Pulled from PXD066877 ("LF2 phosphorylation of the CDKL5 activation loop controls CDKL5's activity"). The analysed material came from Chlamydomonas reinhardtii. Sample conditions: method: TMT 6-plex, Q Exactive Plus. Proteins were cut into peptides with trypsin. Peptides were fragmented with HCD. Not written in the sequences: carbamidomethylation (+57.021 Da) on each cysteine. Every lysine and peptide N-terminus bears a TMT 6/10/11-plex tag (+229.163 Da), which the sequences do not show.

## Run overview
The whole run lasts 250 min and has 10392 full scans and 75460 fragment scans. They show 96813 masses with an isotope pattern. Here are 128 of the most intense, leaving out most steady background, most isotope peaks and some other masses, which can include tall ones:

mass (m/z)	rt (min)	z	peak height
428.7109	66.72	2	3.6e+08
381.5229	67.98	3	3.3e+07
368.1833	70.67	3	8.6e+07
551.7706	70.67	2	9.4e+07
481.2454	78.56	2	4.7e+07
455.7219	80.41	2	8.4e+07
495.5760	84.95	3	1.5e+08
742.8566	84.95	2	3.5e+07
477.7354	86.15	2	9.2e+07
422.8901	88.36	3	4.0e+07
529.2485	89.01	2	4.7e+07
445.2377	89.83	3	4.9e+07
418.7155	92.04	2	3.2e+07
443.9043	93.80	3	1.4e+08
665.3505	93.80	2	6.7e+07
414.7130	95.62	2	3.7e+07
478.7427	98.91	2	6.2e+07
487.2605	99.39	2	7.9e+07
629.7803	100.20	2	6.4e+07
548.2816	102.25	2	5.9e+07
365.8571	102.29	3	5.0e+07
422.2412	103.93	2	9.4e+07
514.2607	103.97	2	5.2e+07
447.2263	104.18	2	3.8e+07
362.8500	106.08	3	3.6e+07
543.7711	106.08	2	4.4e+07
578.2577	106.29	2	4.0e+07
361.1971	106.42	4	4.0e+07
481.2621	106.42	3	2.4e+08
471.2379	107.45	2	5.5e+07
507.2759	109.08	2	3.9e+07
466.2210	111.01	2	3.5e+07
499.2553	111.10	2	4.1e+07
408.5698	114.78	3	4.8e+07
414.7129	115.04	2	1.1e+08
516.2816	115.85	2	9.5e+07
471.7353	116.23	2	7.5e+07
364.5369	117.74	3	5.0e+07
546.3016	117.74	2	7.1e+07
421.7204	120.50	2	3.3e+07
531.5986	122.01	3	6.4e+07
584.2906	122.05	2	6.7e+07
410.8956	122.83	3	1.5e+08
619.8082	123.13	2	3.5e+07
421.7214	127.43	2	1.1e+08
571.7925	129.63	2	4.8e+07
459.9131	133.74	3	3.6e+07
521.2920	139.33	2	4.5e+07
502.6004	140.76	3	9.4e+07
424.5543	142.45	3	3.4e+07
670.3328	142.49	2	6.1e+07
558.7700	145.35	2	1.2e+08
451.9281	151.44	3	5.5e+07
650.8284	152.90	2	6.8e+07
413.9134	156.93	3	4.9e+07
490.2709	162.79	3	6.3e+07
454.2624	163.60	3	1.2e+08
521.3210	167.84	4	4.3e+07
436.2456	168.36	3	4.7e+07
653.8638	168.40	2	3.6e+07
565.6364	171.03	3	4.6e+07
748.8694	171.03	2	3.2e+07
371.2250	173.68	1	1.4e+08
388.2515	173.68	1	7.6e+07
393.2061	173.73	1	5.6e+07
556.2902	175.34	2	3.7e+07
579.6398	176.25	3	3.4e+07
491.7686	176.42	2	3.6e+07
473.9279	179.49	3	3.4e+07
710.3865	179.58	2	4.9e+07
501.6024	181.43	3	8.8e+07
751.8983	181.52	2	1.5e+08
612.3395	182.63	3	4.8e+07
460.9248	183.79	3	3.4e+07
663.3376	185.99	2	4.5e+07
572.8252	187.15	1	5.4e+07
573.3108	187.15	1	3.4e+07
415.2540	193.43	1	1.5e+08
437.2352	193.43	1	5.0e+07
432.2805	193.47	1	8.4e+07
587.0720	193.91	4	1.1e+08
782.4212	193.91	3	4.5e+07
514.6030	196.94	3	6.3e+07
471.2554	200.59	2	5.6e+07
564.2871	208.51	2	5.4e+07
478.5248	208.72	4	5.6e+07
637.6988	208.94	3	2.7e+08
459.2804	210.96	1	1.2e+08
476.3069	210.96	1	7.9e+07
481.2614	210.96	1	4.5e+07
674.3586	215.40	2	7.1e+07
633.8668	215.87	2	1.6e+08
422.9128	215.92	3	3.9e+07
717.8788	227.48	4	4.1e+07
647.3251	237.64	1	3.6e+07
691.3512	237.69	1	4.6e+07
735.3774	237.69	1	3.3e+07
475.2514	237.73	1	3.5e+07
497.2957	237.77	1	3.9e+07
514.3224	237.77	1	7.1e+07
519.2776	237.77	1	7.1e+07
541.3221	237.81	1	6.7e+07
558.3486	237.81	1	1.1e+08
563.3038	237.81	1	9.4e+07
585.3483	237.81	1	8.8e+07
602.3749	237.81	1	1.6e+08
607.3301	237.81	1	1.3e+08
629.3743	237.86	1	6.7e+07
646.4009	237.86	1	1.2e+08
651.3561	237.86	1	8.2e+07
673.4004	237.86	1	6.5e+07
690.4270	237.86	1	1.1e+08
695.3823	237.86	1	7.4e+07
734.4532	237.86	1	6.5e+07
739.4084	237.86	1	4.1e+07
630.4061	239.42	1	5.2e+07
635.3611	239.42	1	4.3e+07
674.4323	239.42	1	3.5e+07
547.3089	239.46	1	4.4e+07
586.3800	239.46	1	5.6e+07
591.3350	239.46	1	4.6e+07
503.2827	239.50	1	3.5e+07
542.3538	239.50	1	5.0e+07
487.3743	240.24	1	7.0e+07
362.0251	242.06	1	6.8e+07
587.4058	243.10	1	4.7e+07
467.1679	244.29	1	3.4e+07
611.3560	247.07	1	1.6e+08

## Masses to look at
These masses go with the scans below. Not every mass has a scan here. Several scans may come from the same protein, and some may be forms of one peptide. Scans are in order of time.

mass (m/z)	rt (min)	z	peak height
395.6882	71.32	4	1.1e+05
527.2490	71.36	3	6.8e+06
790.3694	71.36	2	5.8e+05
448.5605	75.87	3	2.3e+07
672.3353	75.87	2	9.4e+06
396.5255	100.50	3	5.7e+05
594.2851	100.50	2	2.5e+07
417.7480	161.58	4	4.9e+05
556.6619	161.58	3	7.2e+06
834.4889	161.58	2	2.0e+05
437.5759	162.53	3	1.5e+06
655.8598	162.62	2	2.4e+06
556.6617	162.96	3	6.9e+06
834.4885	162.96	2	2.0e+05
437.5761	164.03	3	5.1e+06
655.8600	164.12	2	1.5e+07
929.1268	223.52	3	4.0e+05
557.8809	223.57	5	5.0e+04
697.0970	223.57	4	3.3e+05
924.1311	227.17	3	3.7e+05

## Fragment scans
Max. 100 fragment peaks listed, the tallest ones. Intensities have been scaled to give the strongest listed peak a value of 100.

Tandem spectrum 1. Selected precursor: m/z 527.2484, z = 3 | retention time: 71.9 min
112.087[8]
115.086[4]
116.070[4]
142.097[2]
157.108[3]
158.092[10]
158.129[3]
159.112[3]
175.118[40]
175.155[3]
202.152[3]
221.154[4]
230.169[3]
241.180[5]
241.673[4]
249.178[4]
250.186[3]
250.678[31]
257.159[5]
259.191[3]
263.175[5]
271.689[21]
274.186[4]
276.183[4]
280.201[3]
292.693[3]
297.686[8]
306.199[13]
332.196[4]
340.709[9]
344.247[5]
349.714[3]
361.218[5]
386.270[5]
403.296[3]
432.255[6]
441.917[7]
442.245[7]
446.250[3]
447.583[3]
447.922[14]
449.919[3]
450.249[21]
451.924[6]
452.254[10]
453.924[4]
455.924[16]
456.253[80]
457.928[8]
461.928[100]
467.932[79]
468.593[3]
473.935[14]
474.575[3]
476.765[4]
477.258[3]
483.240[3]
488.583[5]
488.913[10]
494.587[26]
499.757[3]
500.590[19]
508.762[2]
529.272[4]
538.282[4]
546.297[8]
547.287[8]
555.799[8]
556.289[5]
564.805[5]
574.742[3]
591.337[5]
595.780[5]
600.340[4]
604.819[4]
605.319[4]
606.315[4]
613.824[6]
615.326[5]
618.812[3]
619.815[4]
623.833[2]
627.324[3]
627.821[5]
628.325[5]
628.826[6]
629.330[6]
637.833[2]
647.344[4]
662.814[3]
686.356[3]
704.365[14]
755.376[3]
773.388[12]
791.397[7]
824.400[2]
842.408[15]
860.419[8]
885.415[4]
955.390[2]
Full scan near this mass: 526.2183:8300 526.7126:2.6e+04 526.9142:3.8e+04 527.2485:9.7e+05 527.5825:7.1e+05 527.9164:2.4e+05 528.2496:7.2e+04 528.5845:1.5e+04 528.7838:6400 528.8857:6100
Assigned peaks: 175.118 [y1], 274.186 [y2], 361.218 [y3], 432.255 [y4], 546.297 [y5], 647.344 [y6], 704.365 [y7], 386.270 [b1], 271.689 [b2^2+], 574.742 [b7^2+], 157.108 [y1-H2O], 158.092 [y1-NH3], 257.159 [y2-NH3], 529.272 [y5-NH3], 629.330 [y6-H2O], 686.356 [y7-H2O], 773.388 [y8-H3PO4], 263.175 [b2-NH3^2+], 306.199 [b3-H3PO4^2+], 494.587 [precursor-H3PO4^3+], 112.087 [imm(R-NH3)], 230.169 [whole tag]
Peptide call: RRS(+79.97)S(+79.97)GTNASVR, probable, 90% / RRS(+79.97)SGT(+79.97)NASVR, outside chance, 10%
These differ only in where the modification sits.
Source protein: Uncharacterized protein (CHLRE_10g450450v5, A0A2K3DB52)

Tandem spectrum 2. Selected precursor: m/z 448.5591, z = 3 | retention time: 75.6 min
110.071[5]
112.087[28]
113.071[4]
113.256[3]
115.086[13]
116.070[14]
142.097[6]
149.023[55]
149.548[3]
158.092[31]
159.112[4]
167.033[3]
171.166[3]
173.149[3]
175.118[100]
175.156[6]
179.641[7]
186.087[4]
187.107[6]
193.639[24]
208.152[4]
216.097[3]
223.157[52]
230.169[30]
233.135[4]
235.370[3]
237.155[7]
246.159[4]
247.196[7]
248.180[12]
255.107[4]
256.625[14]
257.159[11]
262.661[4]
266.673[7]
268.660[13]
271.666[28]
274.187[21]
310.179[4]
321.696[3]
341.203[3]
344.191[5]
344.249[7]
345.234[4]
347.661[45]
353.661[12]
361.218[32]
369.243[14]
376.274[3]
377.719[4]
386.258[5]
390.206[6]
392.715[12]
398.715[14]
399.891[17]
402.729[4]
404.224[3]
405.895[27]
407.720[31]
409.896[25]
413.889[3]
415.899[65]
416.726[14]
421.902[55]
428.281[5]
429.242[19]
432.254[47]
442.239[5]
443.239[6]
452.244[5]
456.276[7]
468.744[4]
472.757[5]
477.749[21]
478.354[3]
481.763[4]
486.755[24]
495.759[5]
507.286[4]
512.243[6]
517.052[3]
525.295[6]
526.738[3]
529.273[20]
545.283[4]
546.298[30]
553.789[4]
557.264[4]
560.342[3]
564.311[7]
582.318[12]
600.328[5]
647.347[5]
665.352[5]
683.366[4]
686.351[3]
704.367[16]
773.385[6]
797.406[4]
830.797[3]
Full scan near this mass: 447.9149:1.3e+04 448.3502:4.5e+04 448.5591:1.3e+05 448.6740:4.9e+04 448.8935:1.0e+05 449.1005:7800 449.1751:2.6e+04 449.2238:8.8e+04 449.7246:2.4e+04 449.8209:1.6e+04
Against scan 1, this peptide measures about 236.07 Da lighter. The peaks in common include scan 1's y1, y2, y3, y4, y5, y6 and y7.
Assigned peaks: 175.118 [y1], 274.187 [y2], 361.218 [y3], 432.254 [y4], 546.298 [y5], 647.347 [y6], 704.367 [y7], 193.639 [b1^2+], 237.155 [b2^2+], 158.092 [y1-NH3], 257.159 [y2-NH3], 344.191 [y3-NH3], 529.273 [y5-NH3], 686.351 [y7-H2O], 773.385 [y8-H3PO4], 456.276 [b2-NH3], 271.666 [b3-H3PO4^2+], 407.720 [b6-H3PO4^2+], 443.239 [b7-H3PO4^2+], 486.755 [b8-H3PO4^2+], 526.738 [b8-H2O^2+], 415.899 [precursor-H3PO4^3+], 159.112 [int SV-CO], 186.087 [int NA], 187.107 [int SV], 216.097 [int TN], 112.087 [imm(R-NH3)], 230.169 [whole tag]
Peptide call: RSS(+79.97)GTNASVR, secure, 98%
Source protein: Uncharacterized protein (CHLRE_10g450450v5, A0A2K3DB52)

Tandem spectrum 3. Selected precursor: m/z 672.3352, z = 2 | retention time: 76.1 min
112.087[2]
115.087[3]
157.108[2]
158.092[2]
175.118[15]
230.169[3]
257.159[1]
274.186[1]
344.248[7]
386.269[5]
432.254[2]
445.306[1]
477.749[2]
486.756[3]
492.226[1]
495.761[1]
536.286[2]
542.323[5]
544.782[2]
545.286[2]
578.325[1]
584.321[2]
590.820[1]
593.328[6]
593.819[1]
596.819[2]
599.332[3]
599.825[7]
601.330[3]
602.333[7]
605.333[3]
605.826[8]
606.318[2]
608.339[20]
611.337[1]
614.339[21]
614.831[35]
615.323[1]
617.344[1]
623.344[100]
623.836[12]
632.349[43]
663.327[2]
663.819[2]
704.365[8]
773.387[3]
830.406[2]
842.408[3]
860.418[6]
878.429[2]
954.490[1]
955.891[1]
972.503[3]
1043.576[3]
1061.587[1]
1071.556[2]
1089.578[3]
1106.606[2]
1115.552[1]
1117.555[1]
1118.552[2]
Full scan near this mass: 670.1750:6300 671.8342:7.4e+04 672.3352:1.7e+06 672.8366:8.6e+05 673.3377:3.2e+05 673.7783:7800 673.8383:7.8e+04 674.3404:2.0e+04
The same neutral mass as scan 2, in a different charge state. Shared peaks include scan 2's y1, y2, y4 and y7.
Assigned peaks: 175.118 [y1], 274.186 [y2], 432.254 [y4], 704.365 [y7], 386.269 [b1], 492.226 [b7^2+], 157.108 [y1-H2O], 158.092 [y1-NH3], 257.159 [y2-NH3], 773.387 [y8-H3PO4], 860.418 [y9-H3PO4], 542.323 [b3-H3PO4], 972.503 [b8-H3PO4], 486.756 [b8-H3PO4^2+], 536.286 [b9-H3PO4^2+], 445.306 [a2], 623.344 [precursor-H3PO4^2+], 663.327 [precursor-H2O^2+], 663.819 [precursor-NH3^2+], 112.087 [imm(R-NH3)], 230.169 [whole tag]
Peptide call: RSS(+79.97)GTNASVR, probable, 85% / RS(+79.97)SGTNASVR, outside chance, 10%
These differ only in where the modification sits.
Source protein: Uncharacterized protein (CHLRE_10g450450v5, A0A2K3DB52)

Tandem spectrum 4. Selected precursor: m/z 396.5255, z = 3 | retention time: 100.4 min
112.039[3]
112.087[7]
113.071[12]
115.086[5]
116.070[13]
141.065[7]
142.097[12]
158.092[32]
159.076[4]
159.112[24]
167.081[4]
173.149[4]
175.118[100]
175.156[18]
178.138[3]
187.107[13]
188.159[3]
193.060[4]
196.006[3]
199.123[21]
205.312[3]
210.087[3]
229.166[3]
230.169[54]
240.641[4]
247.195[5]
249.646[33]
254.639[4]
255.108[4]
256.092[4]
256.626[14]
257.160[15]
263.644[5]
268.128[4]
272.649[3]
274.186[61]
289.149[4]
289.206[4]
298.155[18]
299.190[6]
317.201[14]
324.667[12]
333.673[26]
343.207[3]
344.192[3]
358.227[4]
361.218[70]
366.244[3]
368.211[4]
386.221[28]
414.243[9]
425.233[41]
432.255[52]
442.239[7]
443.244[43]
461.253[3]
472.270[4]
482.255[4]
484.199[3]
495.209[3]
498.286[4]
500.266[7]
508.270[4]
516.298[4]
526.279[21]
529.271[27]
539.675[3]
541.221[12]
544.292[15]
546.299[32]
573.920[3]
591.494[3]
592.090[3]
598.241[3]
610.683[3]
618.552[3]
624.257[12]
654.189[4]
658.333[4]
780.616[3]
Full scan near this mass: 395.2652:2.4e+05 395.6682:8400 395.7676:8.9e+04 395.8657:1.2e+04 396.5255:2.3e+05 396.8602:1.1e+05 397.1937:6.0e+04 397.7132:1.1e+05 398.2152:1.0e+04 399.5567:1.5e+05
Against scan 2, the neutral mass is about 156.10 Da lighter. The peaks in common include scan 2's y1, y2, y3, y4 and y5.
Assigned peaks: 175.118 [y1], 274.186 [y2], 361.218 [y3], 432.255 [y4], 546.299 [y5], 317.201 [b1], 484.199 [b2], 541.221 [b3], 158.092 [y1-NH3], 257.160 [y2-NH3], 343.207 [y3-H2O], 344.192 [y3-NH3], 414.243 [y4-H2O], 529.271 [y5-NH3], 386.221 [b2-H3PO4], 443.244 [b3-H3PO4], 544.292 [b4-H3PO4], 624.257 [b4-H2O], 658.333 [b5-H3PO4], 289.206 [a1], 141.065 [int GT-H2O], 159.076 [int GT], 159.112 [int SV-CO], 187.107 [int SV], 112.087 [imm(R-NH3)], 230.169 [whole tag]
Peptide call: SS(+79.97)GTNASVR, probable, 95%
Source protein: Uncharacterized protein (CHLRE_10g450450v5, A0A2K3DB52)

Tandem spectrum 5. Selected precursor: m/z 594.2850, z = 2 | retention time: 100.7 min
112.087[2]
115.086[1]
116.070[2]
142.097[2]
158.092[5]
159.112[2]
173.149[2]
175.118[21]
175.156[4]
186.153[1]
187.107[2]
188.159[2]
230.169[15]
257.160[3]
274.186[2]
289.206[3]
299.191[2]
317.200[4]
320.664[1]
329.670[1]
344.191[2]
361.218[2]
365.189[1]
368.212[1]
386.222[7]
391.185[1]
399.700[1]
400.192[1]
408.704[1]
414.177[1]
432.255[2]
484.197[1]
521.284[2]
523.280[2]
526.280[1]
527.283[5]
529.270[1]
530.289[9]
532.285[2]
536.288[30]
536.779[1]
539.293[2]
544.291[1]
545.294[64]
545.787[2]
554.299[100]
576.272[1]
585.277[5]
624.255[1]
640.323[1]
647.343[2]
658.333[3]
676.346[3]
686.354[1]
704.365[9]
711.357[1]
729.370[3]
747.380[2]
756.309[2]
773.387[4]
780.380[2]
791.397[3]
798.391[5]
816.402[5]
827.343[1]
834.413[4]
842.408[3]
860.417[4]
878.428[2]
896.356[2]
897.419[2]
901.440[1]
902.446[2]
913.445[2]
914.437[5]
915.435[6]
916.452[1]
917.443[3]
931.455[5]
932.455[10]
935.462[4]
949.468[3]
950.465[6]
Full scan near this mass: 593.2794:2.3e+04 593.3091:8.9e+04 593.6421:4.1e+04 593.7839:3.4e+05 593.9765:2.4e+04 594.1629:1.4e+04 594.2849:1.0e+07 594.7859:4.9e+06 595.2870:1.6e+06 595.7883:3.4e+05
The same neutral mass as scan 4, at another charge and at about the same time. Recurring here: that scan's b1, b2, y1, y2, y3 and y4.
Assigned peaks: 175.118 [y1], 274.186 [y2], 361.218 [y3], 432.255 [y4], 647.343 [y6], 704.365 [y7], 317.200 [b1], 484.197 [b2], 756.309 [b5], 827.343 [b6], 158.092 [y1-NH3], 257.160 [y2-NH3], 344.191 [y3-NH3], 529.270 [y5-NH3], 686.354 [y7-H2O], 773.387 [y8-H3PO4], 386.222 [b2-H3PO4], 544.291 [b4-H3PO4], 624.255 [b4-H2O], 658.333 [b5-H3PO4], 729.370 [b6-H3PO4], 816.402 [b7-H3PO4], 289.206 [a1], 545.294 [precursor-H3PO4^2+], 585.277 [precursor-H2O^2+], 112.087 [imm(R-NH3)], 230.169 [whole tag]
Peptide call: SS(+79.97)GTNASVR, favoured, 70% / S(+79.97)SGTNASVR, outside chance, 30%
These differ only in where the modification sits.
Source protein: Uncharacterized protein (CHLRE_10g450450v5, A0A2K3DB52)

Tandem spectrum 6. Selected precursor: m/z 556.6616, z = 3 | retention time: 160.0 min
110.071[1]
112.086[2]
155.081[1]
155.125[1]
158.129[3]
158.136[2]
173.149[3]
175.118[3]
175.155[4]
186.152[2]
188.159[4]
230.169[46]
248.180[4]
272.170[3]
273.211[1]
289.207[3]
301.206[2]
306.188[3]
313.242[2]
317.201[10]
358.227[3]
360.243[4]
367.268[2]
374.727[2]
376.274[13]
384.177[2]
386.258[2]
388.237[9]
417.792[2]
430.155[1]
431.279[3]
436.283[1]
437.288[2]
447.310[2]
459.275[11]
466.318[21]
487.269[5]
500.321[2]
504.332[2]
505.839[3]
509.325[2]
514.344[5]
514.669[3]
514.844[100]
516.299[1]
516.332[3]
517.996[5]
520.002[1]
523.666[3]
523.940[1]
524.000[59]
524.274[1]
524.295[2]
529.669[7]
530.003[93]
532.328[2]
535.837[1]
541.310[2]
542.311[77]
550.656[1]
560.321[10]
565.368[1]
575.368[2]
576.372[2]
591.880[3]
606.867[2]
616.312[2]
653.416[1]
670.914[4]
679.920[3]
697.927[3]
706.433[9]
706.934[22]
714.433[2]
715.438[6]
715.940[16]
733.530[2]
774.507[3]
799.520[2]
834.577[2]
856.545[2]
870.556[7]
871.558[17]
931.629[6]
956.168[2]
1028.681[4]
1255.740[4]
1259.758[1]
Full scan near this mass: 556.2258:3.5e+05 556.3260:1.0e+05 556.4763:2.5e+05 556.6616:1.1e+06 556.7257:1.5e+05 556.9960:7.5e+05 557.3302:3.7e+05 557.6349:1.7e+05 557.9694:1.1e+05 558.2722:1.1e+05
Assigned peaks: 376.274 [y1], 733.530 [y2], 367.268 [y2^2+], 834.577 [y3], 417.792 [y3^2+], 931.629 [y4], 466.318 [y4^2+], 1028.681 [y5], 514.844 [y5^2+], 317.201 [b1], 388.237 [b2], 459.275 [b3], 505.839 [y5-H2O^2+], 591.880 [y7-H3PO4^2+], 542.311 [b4-H3PO4], 289.207 [a1], 360.243 [a2], 431.279 [a3], 524.000 [precursor-H3PO4^3+], 550.656 [precursor-H2O^3+], 653.416 [int PPTK], 230.169 [whole tag]
Peptide call: SAAT(+79.97)PPTKK, secure, 99%
Source protein: Uncharacterized protein (CHLRE_10g450450v5, A0A2K3DB52)

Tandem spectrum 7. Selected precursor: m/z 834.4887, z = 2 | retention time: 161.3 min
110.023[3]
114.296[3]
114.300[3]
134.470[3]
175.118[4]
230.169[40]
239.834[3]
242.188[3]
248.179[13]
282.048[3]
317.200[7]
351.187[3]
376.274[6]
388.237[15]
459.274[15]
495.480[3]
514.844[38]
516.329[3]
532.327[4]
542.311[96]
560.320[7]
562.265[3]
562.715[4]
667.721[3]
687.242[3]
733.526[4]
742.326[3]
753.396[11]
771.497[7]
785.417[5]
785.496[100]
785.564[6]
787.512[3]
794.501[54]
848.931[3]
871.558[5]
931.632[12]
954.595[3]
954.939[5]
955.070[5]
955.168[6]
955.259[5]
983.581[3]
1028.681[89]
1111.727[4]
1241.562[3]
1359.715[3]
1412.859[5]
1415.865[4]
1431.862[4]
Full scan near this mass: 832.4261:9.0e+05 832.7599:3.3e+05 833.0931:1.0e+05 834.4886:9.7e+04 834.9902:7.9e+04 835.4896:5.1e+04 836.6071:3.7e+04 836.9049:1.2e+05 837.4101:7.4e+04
The same neutral mass as scan 6, at another charge. The peaks in common include scan 6's b1, b2, b3, y1, y2, y4, y5 and y5^2+.
Assigned peaks: 376.274 [y1], 733.526 [y2], 931.632 [y4], 1028.681 [y5], 514.844 [y5^2+], 317.200 [b1], 388.237 [b2], 459.274 [b3], 1111.727 [y6-H3PO4], 542.311 [b4-H3PO4], 785.496 [precursor-H3PO4^2+], 230.169 [whole tag]
Peptide call: SAAT(+79.97)PPTKK, secure, 99%
Source protein: Uncharacterized protein (CHLRE_10g450450v5, A0A2K3DB52)

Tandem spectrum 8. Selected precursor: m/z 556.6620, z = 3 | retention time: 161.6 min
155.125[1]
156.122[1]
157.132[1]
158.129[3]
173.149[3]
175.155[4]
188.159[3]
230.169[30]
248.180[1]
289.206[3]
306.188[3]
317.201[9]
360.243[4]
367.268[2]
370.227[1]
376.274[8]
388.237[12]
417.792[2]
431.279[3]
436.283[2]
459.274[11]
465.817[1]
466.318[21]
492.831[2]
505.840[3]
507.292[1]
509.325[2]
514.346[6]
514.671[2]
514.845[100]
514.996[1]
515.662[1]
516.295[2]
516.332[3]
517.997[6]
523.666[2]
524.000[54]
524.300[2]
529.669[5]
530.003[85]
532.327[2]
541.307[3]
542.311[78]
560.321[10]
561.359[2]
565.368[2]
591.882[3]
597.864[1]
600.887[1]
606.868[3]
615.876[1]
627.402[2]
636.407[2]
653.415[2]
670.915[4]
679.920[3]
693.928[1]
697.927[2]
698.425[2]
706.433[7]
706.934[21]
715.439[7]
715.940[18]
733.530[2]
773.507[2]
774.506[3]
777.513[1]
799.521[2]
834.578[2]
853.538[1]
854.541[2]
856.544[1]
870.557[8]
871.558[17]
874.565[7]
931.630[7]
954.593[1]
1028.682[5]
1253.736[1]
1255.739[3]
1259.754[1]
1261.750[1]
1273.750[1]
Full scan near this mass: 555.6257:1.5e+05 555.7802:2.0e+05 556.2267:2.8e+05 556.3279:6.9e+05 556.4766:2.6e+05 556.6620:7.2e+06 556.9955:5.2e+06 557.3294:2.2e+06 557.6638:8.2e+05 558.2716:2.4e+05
Same precursor as scan 6, but 2 min later. The peaks in common include scan 6's y2, y2^2+, y3, y3^2+, y4, y4^2+, y5 and y5^2+.
Assigned peaks: 376.274 [y1], 733.530 [y2], 367.268 [y2^2+], 834.578 [y3], 417.792 [y3^2+], 931.630 [y4], 466.318 [y4^2+], 1028.682 [y5], 514.845 [y5^2+], 317.201 [b1], 388.237 [b2], 459.274 [b3], 505.840 [y5-H2O^2+], 591.882 [y7-H3PO4^2+], 627.402 [y8-H3PO4^2+], 370.227 [b2-H2O], 542.311 [b4-H3PO4], 597.864 [b8-H3PO4^2+], 289.206 [a1], 360.243 [a2], 431.279 [a3], 524.000 [precursor-H3PO4^3+], 653.415 [int PPTK], 230.169 [whole tag]
Peptide call: SAAT(+79.97)PPTKK, secure, 99%
Source protein: Uncharacterized protein (CHLRE_10g450450v5, A0A2K3DB52)

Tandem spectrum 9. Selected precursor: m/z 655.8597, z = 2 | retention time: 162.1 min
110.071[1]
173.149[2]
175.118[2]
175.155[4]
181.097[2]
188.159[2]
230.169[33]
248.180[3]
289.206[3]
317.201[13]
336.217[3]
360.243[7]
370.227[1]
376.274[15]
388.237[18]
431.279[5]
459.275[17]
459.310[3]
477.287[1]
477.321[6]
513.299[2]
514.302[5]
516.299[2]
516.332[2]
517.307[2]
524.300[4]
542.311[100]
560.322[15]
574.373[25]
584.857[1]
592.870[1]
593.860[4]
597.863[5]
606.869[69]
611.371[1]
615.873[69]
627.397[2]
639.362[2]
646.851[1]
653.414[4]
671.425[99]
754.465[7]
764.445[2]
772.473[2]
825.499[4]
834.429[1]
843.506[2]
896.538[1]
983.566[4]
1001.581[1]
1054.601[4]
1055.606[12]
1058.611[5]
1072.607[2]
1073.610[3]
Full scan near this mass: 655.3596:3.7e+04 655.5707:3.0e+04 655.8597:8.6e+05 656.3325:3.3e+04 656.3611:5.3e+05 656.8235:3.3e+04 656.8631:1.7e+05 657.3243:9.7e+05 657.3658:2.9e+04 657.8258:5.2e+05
Compared with scan 7, the neutral mass is about 357.26 Da lighter. Shared peaks include scan 7's b1, b2, b3 and y1. Shifted by that mass, divided by the ion's charge: scan 7's y4 to 574.373 (y3 here), y5 to 671.425 (y4 here), y5^2+ to 336.217 (y4^2+ here).
Assigned peaks: 376.274 [y1], 477.321 [y2], 574.373 [y3], 671.425 [y4], 336.217 [y4^2+], 317.201 [b1], 388.237 [b2], 459.275 [b3], 459.310 [y2-H2O], 653.414 [y4-H2O], 754.465 [y5-H3PO4], 834.429 [y5-H2O], 825.499 [y6-H3PO4], 896.538 [y7-H3PO4], 370.227 [b2-H2O], 542.311 [b4-H3PO4], 639.362 [b5-H3PO4], 289.206 [a1], 360.243 [a2], 431.279 [a3], 606.869 [precursor-H3PO4^2+], 646.851 [precursor-H2O^2+], 230.169 [whole tag]
Peptide call: SAAT(+79.97)PPTK, secure, 99%
Source protein: Uncharacterized protein (CHLRE_10g450450v5, A0A2K3DB52)

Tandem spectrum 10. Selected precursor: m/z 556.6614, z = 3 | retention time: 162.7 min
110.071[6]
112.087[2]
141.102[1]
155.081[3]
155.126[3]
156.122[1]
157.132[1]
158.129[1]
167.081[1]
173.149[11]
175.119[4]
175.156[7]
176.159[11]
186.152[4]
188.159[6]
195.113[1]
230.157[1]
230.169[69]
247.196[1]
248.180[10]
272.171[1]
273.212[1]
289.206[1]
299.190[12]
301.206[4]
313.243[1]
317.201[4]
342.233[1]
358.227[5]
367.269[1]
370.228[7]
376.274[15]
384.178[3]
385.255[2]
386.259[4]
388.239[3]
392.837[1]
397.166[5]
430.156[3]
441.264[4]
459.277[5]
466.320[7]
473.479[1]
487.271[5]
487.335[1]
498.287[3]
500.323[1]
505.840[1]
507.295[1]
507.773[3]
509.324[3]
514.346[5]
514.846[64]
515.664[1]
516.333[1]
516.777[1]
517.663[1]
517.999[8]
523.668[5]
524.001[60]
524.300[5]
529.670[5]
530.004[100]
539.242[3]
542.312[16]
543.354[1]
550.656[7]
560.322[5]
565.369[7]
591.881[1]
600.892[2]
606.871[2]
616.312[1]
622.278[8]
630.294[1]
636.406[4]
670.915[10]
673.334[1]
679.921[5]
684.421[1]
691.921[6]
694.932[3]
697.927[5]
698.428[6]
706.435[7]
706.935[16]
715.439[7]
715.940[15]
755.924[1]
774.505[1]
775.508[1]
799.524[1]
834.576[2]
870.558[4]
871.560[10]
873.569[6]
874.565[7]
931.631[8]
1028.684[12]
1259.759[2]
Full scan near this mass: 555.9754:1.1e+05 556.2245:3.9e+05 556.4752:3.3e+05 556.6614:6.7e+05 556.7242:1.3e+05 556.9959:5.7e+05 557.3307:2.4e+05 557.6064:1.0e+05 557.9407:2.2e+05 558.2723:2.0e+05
The same neutral mass as scan 7, at another charge. A modification may sit on another residue here, which would move the fragments between the two sites. The peaks in common include that scan's y1, y4, y5 and y5^2+.
Assigned peaks: 376.274 [y1], 367.269 [y2^2+], 834.576 [y3], 931.631 [y4], 466.320 [y4^2+], 1028.684 [y5], 514.846 [y5^2+], 565.369 [y6^2+], 600.892 [y7^2+], 636.406 [y8^2+], 397.166 [b1], 539.242 [b3], 505.840 [y5-H2O^2+], 591.881 [y7-H2O^2+], 370.228 [b2-H3PO4], 441.264 [b3-H3PO4], 542.312 [b4-H3PO4], 622.278 [b4-H2O], 524.001 [precursor-H3PO4^3+], 550.656 [precursor-H2O^3+], 230.169 [whole tag]
Peptide call: S(+79.97)AATPPTKK, probable, 90% / SAAT(+79.97)PPTKK, outside chance, 5%
These differ only in where the modification sits.
Source protein: Uncharacterized protein (CHLRE_10g450450v5, A0A2K3DB52)

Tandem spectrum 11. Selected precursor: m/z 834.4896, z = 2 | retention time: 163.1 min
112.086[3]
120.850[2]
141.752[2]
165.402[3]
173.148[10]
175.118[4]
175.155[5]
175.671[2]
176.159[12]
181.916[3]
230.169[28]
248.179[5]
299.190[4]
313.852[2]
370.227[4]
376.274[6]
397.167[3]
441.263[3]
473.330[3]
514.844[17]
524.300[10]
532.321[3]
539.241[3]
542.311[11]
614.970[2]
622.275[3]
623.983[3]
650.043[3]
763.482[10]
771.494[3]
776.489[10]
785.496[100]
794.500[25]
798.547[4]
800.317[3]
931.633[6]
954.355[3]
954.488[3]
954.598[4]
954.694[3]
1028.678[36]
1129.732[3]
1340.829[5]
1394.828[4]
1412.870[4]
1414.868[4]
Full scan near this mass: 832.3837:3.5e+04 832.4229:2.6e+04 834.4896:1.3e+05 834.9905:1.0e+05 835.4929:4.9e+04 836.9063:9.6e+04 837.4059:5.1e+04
Same neutral mass as scan 8, in a different charge state, but 2 min later. A modification may sit on another residue here, which would move the fragments between the two sites. The peaks in common include that scan's y1, y4, y5 and y5^2+.
Assigned peaks: 376.274 [y1], 931.633 [y4], 1028.678 [y5], 514.844 [y5^2+], 1129.732 [y6], 397.167 [b1], 539.241 [b3], 370.227 [b2-H3PO4], 441.263 [b3-H3PO4], 542.311 [b4-H3PO4], 622.275 [b4-H2O], 785.496 [precursor-H3PO4^2+], 230.169 [whole tag]
Peptide call: S(+79.97)AATPPTKK, secure, 99%
Source protein: Uncharacterized protein (CHLRE_10g450450v5, A0A2K3DB52)

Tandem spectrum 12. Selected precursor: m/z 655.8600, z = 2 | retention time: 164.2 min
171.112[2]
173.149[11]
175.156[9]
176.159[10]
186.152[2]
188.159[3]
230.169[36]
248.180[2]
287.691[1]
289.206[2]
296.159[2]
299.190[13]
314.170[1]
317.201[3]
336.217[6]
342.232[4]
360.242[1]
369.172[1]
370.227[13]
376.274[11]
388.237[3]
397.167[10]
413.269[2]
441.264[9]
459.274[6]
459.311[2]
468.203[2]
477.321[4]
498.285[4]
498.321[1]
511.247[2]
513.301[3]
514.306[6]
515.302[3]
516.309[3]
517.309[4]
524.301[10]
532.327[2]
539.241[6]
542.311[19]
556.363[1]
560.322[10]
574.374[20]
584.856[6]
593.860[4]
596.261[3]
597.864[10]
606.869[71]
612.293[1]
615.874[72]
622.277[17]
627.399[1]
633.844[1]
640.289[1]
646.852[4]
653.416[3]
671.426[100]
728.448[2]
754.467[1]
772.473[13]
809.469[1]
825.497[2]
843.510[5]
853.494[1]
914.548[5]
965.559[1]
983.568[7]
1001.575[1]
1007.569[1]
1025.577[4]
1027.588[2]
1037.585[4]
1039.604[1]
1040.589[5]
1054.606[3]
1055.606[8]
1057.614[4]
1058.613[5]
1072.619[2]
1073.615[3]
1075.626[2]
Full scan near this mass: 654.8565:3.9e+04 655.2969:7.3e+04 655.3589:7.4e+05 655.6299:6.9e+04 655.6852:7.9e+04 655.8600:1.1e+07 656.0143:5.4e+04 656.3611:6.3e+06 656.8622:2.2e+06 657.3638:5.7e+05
Same precursor as scan 9, but 2 min later. A modification may sit on another residue here, which would move the fragments between the two sites. The peaks in common include that scan's y1, y2, y3, y4 and y4^2+.
Assigned peaks: 376.274 [y1], 477.321 [y2], 574.374 [y3], 671.426 [y4], 336.217 [y4^2+], 772.473 [y5], 843.510 [y6], 914.548 [y7], 397.167 [b1], 468.203 [b2], 539.241 [b3], 640.289 [b4], 459.311 [y2-H2O], 556.363 [y3-H2O], 653.416 [y4-H2O], 754.467 [y5-H2O], 825.497 [y6-H2O], 370.227 [b2-H3PO4], 441.264 [b3-H3PO4], 542.311 [b4-H3PO4], 622.277 [b4-H2O], 369.172 [a1], 511.247 [a3], 612.293 [a4], 606.869 [precursor-H3PO4^2+], 646.852 [precursor-H2O^2+], 296.159 [int TPP], 230.169 [whole tag]
Peptide call: S(+79.97)AATPPTK, secure, 99%
Source protein: Uncharacterized protein (CHLRE_10g450450v5, A0A2K3DB52)

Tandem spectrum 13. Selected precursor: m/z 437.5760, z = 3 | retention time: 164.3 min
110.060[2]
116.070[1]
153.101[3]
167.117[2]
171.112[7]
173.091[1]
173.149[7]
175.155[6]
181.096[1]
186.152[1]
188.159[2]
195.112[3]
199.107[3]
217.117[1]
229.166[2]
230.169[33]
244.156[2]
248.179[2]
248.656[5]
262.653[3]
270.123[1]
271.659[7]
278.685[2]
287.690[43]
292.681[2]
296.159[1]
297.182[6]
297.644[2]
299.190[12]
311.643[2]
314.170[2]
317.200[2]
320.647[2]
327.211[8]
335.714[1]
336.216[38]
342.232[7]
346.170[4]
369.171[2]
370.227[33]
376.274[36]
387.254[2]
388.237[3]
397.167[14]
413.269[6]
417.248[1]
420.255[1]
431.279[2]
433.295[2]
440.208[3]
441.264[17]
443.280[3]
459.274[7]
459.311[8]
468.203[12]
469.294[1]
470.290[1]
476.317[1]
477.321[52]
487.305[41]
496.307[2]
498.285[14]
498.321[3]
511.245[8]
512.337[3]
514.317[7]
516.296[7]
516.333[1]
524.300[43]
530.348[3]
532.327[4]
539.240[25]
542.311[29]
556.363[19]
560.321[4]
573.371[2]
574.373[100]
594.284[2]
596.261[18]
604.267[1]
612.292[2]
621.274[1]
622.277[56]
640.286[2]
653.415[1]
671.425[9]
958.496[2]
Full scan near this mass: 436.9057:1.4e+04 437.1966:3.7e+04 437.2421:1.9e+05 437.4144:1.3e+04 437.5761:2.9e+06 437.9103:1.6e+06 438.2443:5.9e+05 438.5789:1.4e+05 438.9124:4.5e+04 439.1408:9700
The same neutral mass as scan 12, at another charge and at about the same time. Shared peaks include that scan's b2, b3, b4, y1, y2, y3, y4 and y4^2+.
Assigned peaks: 376.274 [y1], 477.321 [y2], 574.373 [y3], 287.690 [y3^2+], 671.425 [y4], 336.216 [y4^2+], 397.167 [b1], 468.203 [b2], 539.240 [b3], 640.286 [b4], 459.311 [y2-H2O], 556.363 [y3-H2O], 278.685 [y3-H2O^2+], 653.415 [y4-H2O], 327.211 [y4-H2O^2+], 370.227 [b2-H3PO4], 441.264 [b3-H3PO4], 542.311 [b4-H3PO4], 622.277 [b4-H2O], 369.171 [a1], 440.208 [a2], 511.245 [a3], 612.292 [a4], 167.117 [int PP-CO], 171.112 [int TP-CO], 173.091 [int AT], 181.096 [int TP-H2O], 195.112 [int PP], 199.107 [int TP], 296.159 [int TPP], 230.169 [whole tag]
Peptide call: S(+79.97)AATPPTK, secure, 99%
Source protein: Uncharacterized protein (CHLRE_10g450450v5, A0A2K3DB52)

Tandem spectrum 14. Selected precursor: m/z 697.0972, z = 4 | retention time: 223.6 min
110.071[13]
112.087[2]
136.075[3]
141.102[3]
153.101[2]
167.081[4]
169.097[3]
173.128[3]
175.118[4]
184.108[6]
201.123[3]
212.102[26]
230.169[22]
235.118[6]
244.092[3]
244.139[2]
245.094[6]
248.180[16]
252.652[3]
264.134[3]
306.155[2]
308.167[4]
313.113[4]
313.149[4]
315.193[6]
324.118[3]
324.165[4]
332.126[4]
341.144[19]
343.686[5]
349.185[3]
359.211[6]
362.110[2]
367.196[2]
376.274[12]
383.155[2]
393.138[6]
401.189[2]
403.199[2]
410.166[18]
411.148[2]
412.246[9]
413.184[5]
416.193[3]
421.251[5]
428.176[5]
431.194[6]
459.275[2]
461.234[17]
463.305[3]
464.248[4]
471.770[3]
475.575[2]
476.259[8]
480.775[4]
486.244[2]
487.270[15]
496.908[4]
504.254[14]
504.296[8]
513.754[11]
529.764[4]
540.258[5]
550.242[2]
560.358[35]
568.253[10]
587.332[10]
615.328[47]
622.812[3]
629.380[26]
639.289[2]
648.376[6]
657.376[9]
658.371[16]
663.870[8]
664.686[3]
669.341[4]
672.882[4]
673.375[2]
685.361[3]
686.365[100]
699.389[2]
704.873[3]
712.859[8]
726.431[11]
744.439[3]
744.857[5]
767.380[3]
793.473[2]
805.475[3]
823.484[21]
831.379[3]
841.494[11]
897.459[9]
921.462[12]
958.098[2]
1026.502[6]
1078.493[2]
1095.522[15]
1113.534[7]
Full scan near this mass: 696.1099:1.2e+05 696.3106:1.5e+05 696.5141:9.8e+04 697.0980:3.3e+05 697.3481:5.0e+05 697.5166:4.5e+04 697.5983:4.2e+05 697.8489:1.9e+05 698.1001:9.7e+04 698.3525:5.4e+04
Assigned peaks: 376.274 [y1], 463.305 [y2], 560.358 [y3], 921.462 [y6], 461.234 [y6^2+], 529.764 [y7^2+], 622.812 [y9^2+], 744.857 [y11^2+], 496.908 [y11^3+], 359.211 [b1], 487.270 [b2], 615.328 [b3], 686.365 [b4], 897.459 [b6], 1026.502 [b7], 1113.534 [b8], 629.380 [y4-H3PO4], 315.193 [y4-H3PO4^2+], 726.431 [y5-H3PO4], 823.484 [y6-H3PO4], 412.246 [y6-H3PO4^2+], 480.775 [y7-H3PO4^2+], 712.859 [y11-CH4SO^2+], 669.341 [b4-NH3], 1095.522 [b8-H2O], 459.275 [a2], 587.332 [a3], 658.371 [a4], 141.102 [int AP-CO], 169.097 [int AP], 173.128 [int SL-CO], 184.108 [int PN-CO], 201.123 [int SL], 212.102 [int PN], 235.118 [int HP], 244.092 [int NE], 245.094 [int PM(+15.99)], 306.155 [int SVH-H2O], 324.165 [int SVH], 332.126 [int PM(+15.99)S], 341.144 [int PNE], 362.110 [int PPS(+79.97)], 428.176 [int PNES], 431.194 [int PM(+15.99)SV], 568.253 [int PM(+15.99)SVH], 110.071 [imm(H)], 230.169 [whole tag]
Peptide call: EQQAPNESLAPM(+15.99)SVHPPS(+79.97)PSK, secure, 99%
Source protein: Uncharacterized protein (CHLRE_10g450450v5, A0A2K3DB52)

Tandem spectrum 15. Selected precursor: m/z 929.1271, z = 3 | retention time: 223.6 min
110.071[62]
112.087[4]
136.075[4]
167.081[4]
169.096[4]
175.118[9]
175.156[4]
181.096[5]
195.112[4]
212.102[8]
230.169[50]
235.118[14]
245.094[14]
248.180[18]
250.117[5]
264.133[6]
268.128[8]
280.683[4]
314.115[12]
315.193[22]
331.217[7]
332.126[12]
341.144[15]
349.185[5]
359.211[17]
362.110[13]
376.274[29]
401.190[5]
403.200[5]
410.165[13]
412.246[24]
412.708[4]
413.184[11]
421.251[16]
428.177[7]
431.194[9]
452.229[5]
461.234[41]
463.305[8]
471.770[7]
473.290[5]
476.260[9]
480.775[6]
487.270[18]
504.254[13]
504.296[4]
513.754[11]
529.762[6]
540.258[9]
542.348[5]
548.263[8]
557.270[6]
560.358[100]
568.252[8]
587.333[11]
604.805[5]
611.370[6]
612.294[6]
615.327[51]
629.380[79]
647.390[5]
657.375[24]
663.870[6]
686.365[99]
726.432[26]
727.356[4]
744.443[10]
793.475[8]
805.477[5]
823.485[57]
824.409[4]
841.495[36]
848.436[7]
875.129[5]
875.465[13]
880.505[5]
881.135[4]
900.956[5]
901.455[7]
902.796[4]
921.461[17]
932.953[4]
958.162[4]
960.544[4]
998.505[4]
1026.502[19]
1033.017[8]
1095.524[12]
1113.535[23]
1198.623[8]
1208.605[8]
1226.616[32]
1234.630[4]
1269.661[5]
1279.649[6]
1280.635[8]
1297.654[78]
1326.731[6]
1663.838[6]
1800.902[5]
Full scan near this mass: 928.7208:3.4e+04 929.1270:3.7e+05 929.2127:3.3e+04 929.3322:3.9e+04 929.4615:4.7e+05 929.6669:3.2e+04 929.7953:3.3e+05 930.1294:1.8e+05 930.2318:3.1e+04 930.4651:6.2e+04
The same neutral mass as scan 14, in a different charge state and at about the same time. The peaks in common include that scan's b7, b8, y1, y2, y3, y6, y6^2+ and y7^2+.
Assigned peaks: 376.274 [y1], 463.305 [y2], 560.358 [y3], 280.683 [y3^2+], 727.356 [y4], 824.409 [y5], 412.708 [y5^2+], 921.461 [y6], 461.234 [y6^2+], 529.762 [y7^2+], 359.211 [b1], 487.270 [b2], 615.327 [b3], 686.365 [b4], 1026.502 [b7], 1113.535 [b8], 1226.616 [b9], 1297.654 [b10], 932.953 [b15^2+], 542.348 [y3-H2O], 629.380 [y4-H3PO4], 315.193 [y4-H3PO4^2+], 726.432 [y5-H3PO4], 823.485 [y6-H3PO4], 412.246 [y6-H3PO4^2+], 452.229 [y6-H2O^2+], 960.544 [y7-H3PO4], 480.775 [y7-H3PO4^2+], 1095.524 [b8-H2O], 1208.605 [b9-H2O], 1279.649 [b10-H2O], 1280.635 [b10-NH3], 1663.838 [b14-CH4SO], 1800.902 [b15-CH4SO], 331.217 [a1], 587.333 [a3], 998.505 [a7], 1198.623 [a9], 1269.661 [a10], 169.096 [int AP], 195.112 [int PP], 212.102 [int PN], 235.118 [int HP], 245.094 [int PM(+15.99)], 314.115 [int PM(+15.99)S-H2O], 332.126 [int PM(+15.99)S], 341.144 [int PNE], 362.110 [int PPS(+79.97)], 428.177 [int PNES], 431.194 [int PM(+15.99)SV], 568.252 [int PM(+15.99)SVH], 612.294 [int PNESLA], 110.071 [imm(H)], 230.169 [whole tag]
Peptide call: EQQAPNESLAPM(+15.99)SVHPPS(+79.97)PSK, secure, 99%
Source protein: Uncharacterized protein (CHLRE_10g450450v5, A0A2K3DB52)

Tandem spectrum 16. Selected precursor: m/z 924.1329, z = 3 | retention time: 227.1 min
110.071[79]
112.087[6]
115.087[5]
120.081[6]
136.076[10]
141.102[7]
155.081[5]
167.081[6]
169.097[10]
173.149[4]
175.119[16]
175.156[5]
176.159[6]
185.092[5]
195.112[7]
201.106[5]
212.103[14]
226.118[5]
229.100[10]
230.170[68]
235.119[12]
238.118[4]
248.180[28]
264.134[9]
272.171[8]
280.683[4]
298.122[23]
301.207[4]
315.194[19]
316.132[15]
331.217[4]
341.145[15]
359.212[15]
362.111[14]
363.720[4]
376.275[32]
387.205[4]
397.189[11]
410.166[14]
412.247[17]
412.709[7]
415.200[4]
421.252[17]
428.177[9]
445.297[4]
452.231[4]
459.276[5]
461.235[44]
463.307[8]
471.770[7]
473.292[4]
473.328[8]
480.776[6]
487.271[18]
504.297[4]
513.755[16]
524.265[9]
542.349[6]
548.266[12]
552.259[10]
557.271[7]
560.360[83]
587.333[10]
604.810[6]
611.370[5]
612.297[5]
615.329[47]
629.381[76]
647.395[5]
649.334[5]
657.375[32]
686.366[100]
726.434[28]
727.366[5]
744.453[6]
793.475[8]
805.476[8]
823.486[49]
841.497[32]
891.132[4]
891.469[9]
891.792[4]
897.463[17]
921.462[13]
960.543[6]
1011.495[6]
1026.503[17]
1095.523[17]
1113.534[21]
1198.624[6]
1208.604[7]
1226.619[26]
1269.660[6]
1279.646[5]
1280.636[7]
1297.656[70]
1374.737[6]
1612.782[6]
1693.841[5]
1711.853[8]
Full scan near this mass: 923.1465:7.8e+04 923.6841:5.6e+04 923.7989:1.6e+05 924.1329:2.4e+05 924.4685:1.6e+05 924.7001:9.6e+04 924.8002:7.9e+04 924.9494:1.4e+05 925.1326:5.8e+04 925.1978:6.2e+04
Assigned peaks: 376.275 [y1], 463.307 [y2], 560.360 [y3], 280.683 [y3^2+], 412.709 [y5^2+], 921.462 [y6], 461.235 [y6^2+], 359.212 [b1], 487.271 [b2], 615.329 [b3], 686.366 [b4], 897.463 [b6], 1026.503 [b7], 1113.534 [b8], 1226.619 [b9], 1297.656 [b10], 1612.782 [b13], 1711.853 [b14], 445.297 [y2-H2O], 542.349 [y3-H2O], 272.171 [y3-NH3^2+], 629.381 [y4-H3PO4], 315.194 [y4-H3PO4^2+], 726.434 [y5-H3PO4], 363.720 [y5-H3PO4^2+], 823.486 [y6-H3PO4], 412.247 [y6-H3PO4^2+], 452.231 [y6-H2O^2+], 960.543 [y7-H3PO4], 480.776 [y7-H3PO4^2+], 1374.737 [y11-H3PO4], 1095.523 [b8-H2O], 1208.604 [b9-H2O], 1279.646 [b10-H2O], 1280.636 [b10-NH3], 1693.841 [b14-H2O], 331.217 [a1], 459.276 [a2], 587.333 [a3], 1198.624 [a9], 1269.660 [a10], 891.132 [precursor-H3PO4^3+], 141.102 [int AP-CO], 167.081 [int PS-H2O], 169.097 [int AP], 185.092 [int PS], 195.112 [int PP], 201.106 [int PM-CO], 212.103 [int PN], 229.100 [int PM], 235.119 [int HP], 298.122 [int PMS-H2O], 316.132 [int PMS], 341.145 [int PNE], 362.111 [int PPS(+79.97)], 415.200 [int PMSV], 428.177 [int PNES], 552.259 [int PMSVH], 612.297 [int PNESLA], 110.071 [imm(H)], 230.170 [whole tag], 891.469 [precursor-H3PO4^3+ M+1]
Peptide call: EQQAPNESLAPMSVHPPS(+79.97)PSK at M+1, secure, 99%
Source protein: Uncharacterized protein (CHLRE_10g450450v5, A0A2K3DB52)

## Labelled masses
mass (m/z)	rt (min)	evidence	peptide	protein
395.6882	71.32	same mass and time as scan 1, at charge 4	RRS(+79.97)S(+79.97)GTNASVR (site uncertain)	Uncharacterized protein (A0A2K3DB52)
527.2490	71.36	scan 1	RRS(+79.97)S(+79.97)GTNASVR (site uncertain)	Uncharacterized protein (A0A2K3DB52)
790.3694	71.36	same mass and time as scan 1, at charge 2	RRS(+79.97)S(+79.97)GTNASVR (site uncertain)	Uncharacterized protein (A0A2K3DB52)
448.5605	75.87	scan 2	RSS(+79.97)GTNASVR	Uncharacterized protein (A0A2K3DB52)
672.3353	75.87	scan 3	RSS(+79.97)GTNASVR (site uncertain)	Uncharacterized protein (A0A2K3DB52)
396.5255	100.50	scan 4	SS(+79.97)GTNASVR	Uncharacterized protein (A0A2K3DB52)
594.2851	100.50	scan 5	SS(+79.97)GTNASVR (site uncertain)	Uncharacterized protein (A0A2K3DB52)
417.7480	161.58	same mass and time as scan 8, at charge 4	SAAT(+79.97)PPTKK	Uncharacterized protein (A0A2K3DB52)
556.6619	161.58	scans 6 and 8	SAAT(+79.97)PPTKK	Uncharacterized protein (A0A2K3DB52)
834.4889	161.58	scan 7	SAAT(+79.97)PPTKK	Uncharacterized protein (A0A2K3DB52)
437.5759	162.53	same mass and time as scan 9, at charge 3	SAAT(+79.97)PPTK	Uncharacterized protein (A0A2K3DB52)
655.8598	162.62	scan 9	SAAT(+79.97)PPTK	Uncharacterized protein (A0A2K3DB52)
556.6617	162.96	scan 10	S(+79.97)AATPPTKK (site uncertain)	Uncharacterized protein (A0A2K3DB52)
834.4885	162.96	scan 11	S(+79.97)AATPPTKK	Uncharacterized protein (A0A2K3DB52)
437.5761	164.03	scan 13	S(+79.97)AATPPTK	Uncharacterized protein (A0A2K3DB52)
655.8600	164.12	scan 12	S(+79.97)AATPPTK	Uncharacterized protein (A0A2K3DB52)
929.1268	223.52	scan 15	EQQAPNESLAPM(+15.99)SVHPPS(+79.97)PSK	Uncharacterized protein (A0A2K3DB52)
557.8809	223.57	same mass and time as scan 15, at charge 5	EQQAPNESLAPM(+15.99)SVHPPS(+79.97)PSK	Uncharacterized protein (A0A2K3DB52)
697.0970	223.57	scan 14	EQQAPNESLAPM(+15.99)SVHPPS(+79.97)PSK	Uncharacterized protein (A0A2K3DB52)
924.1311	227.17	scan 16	EQQAPNESLAPMSVHPPS(+79.97)PSK at M+1	Uncharacterized protein (A0A2K3DB52)

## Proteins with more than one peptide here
- Scans 1, 2, 3, 4, 5, 6, 7, 8, 9, 10, 11, 12, 13, 14, 15 and 16: 6 peptides of Uncharacterized protein (CHLRE_10g450450v5, A0A2K3DB52). These scans cover residues 334-374 of its 524 residues.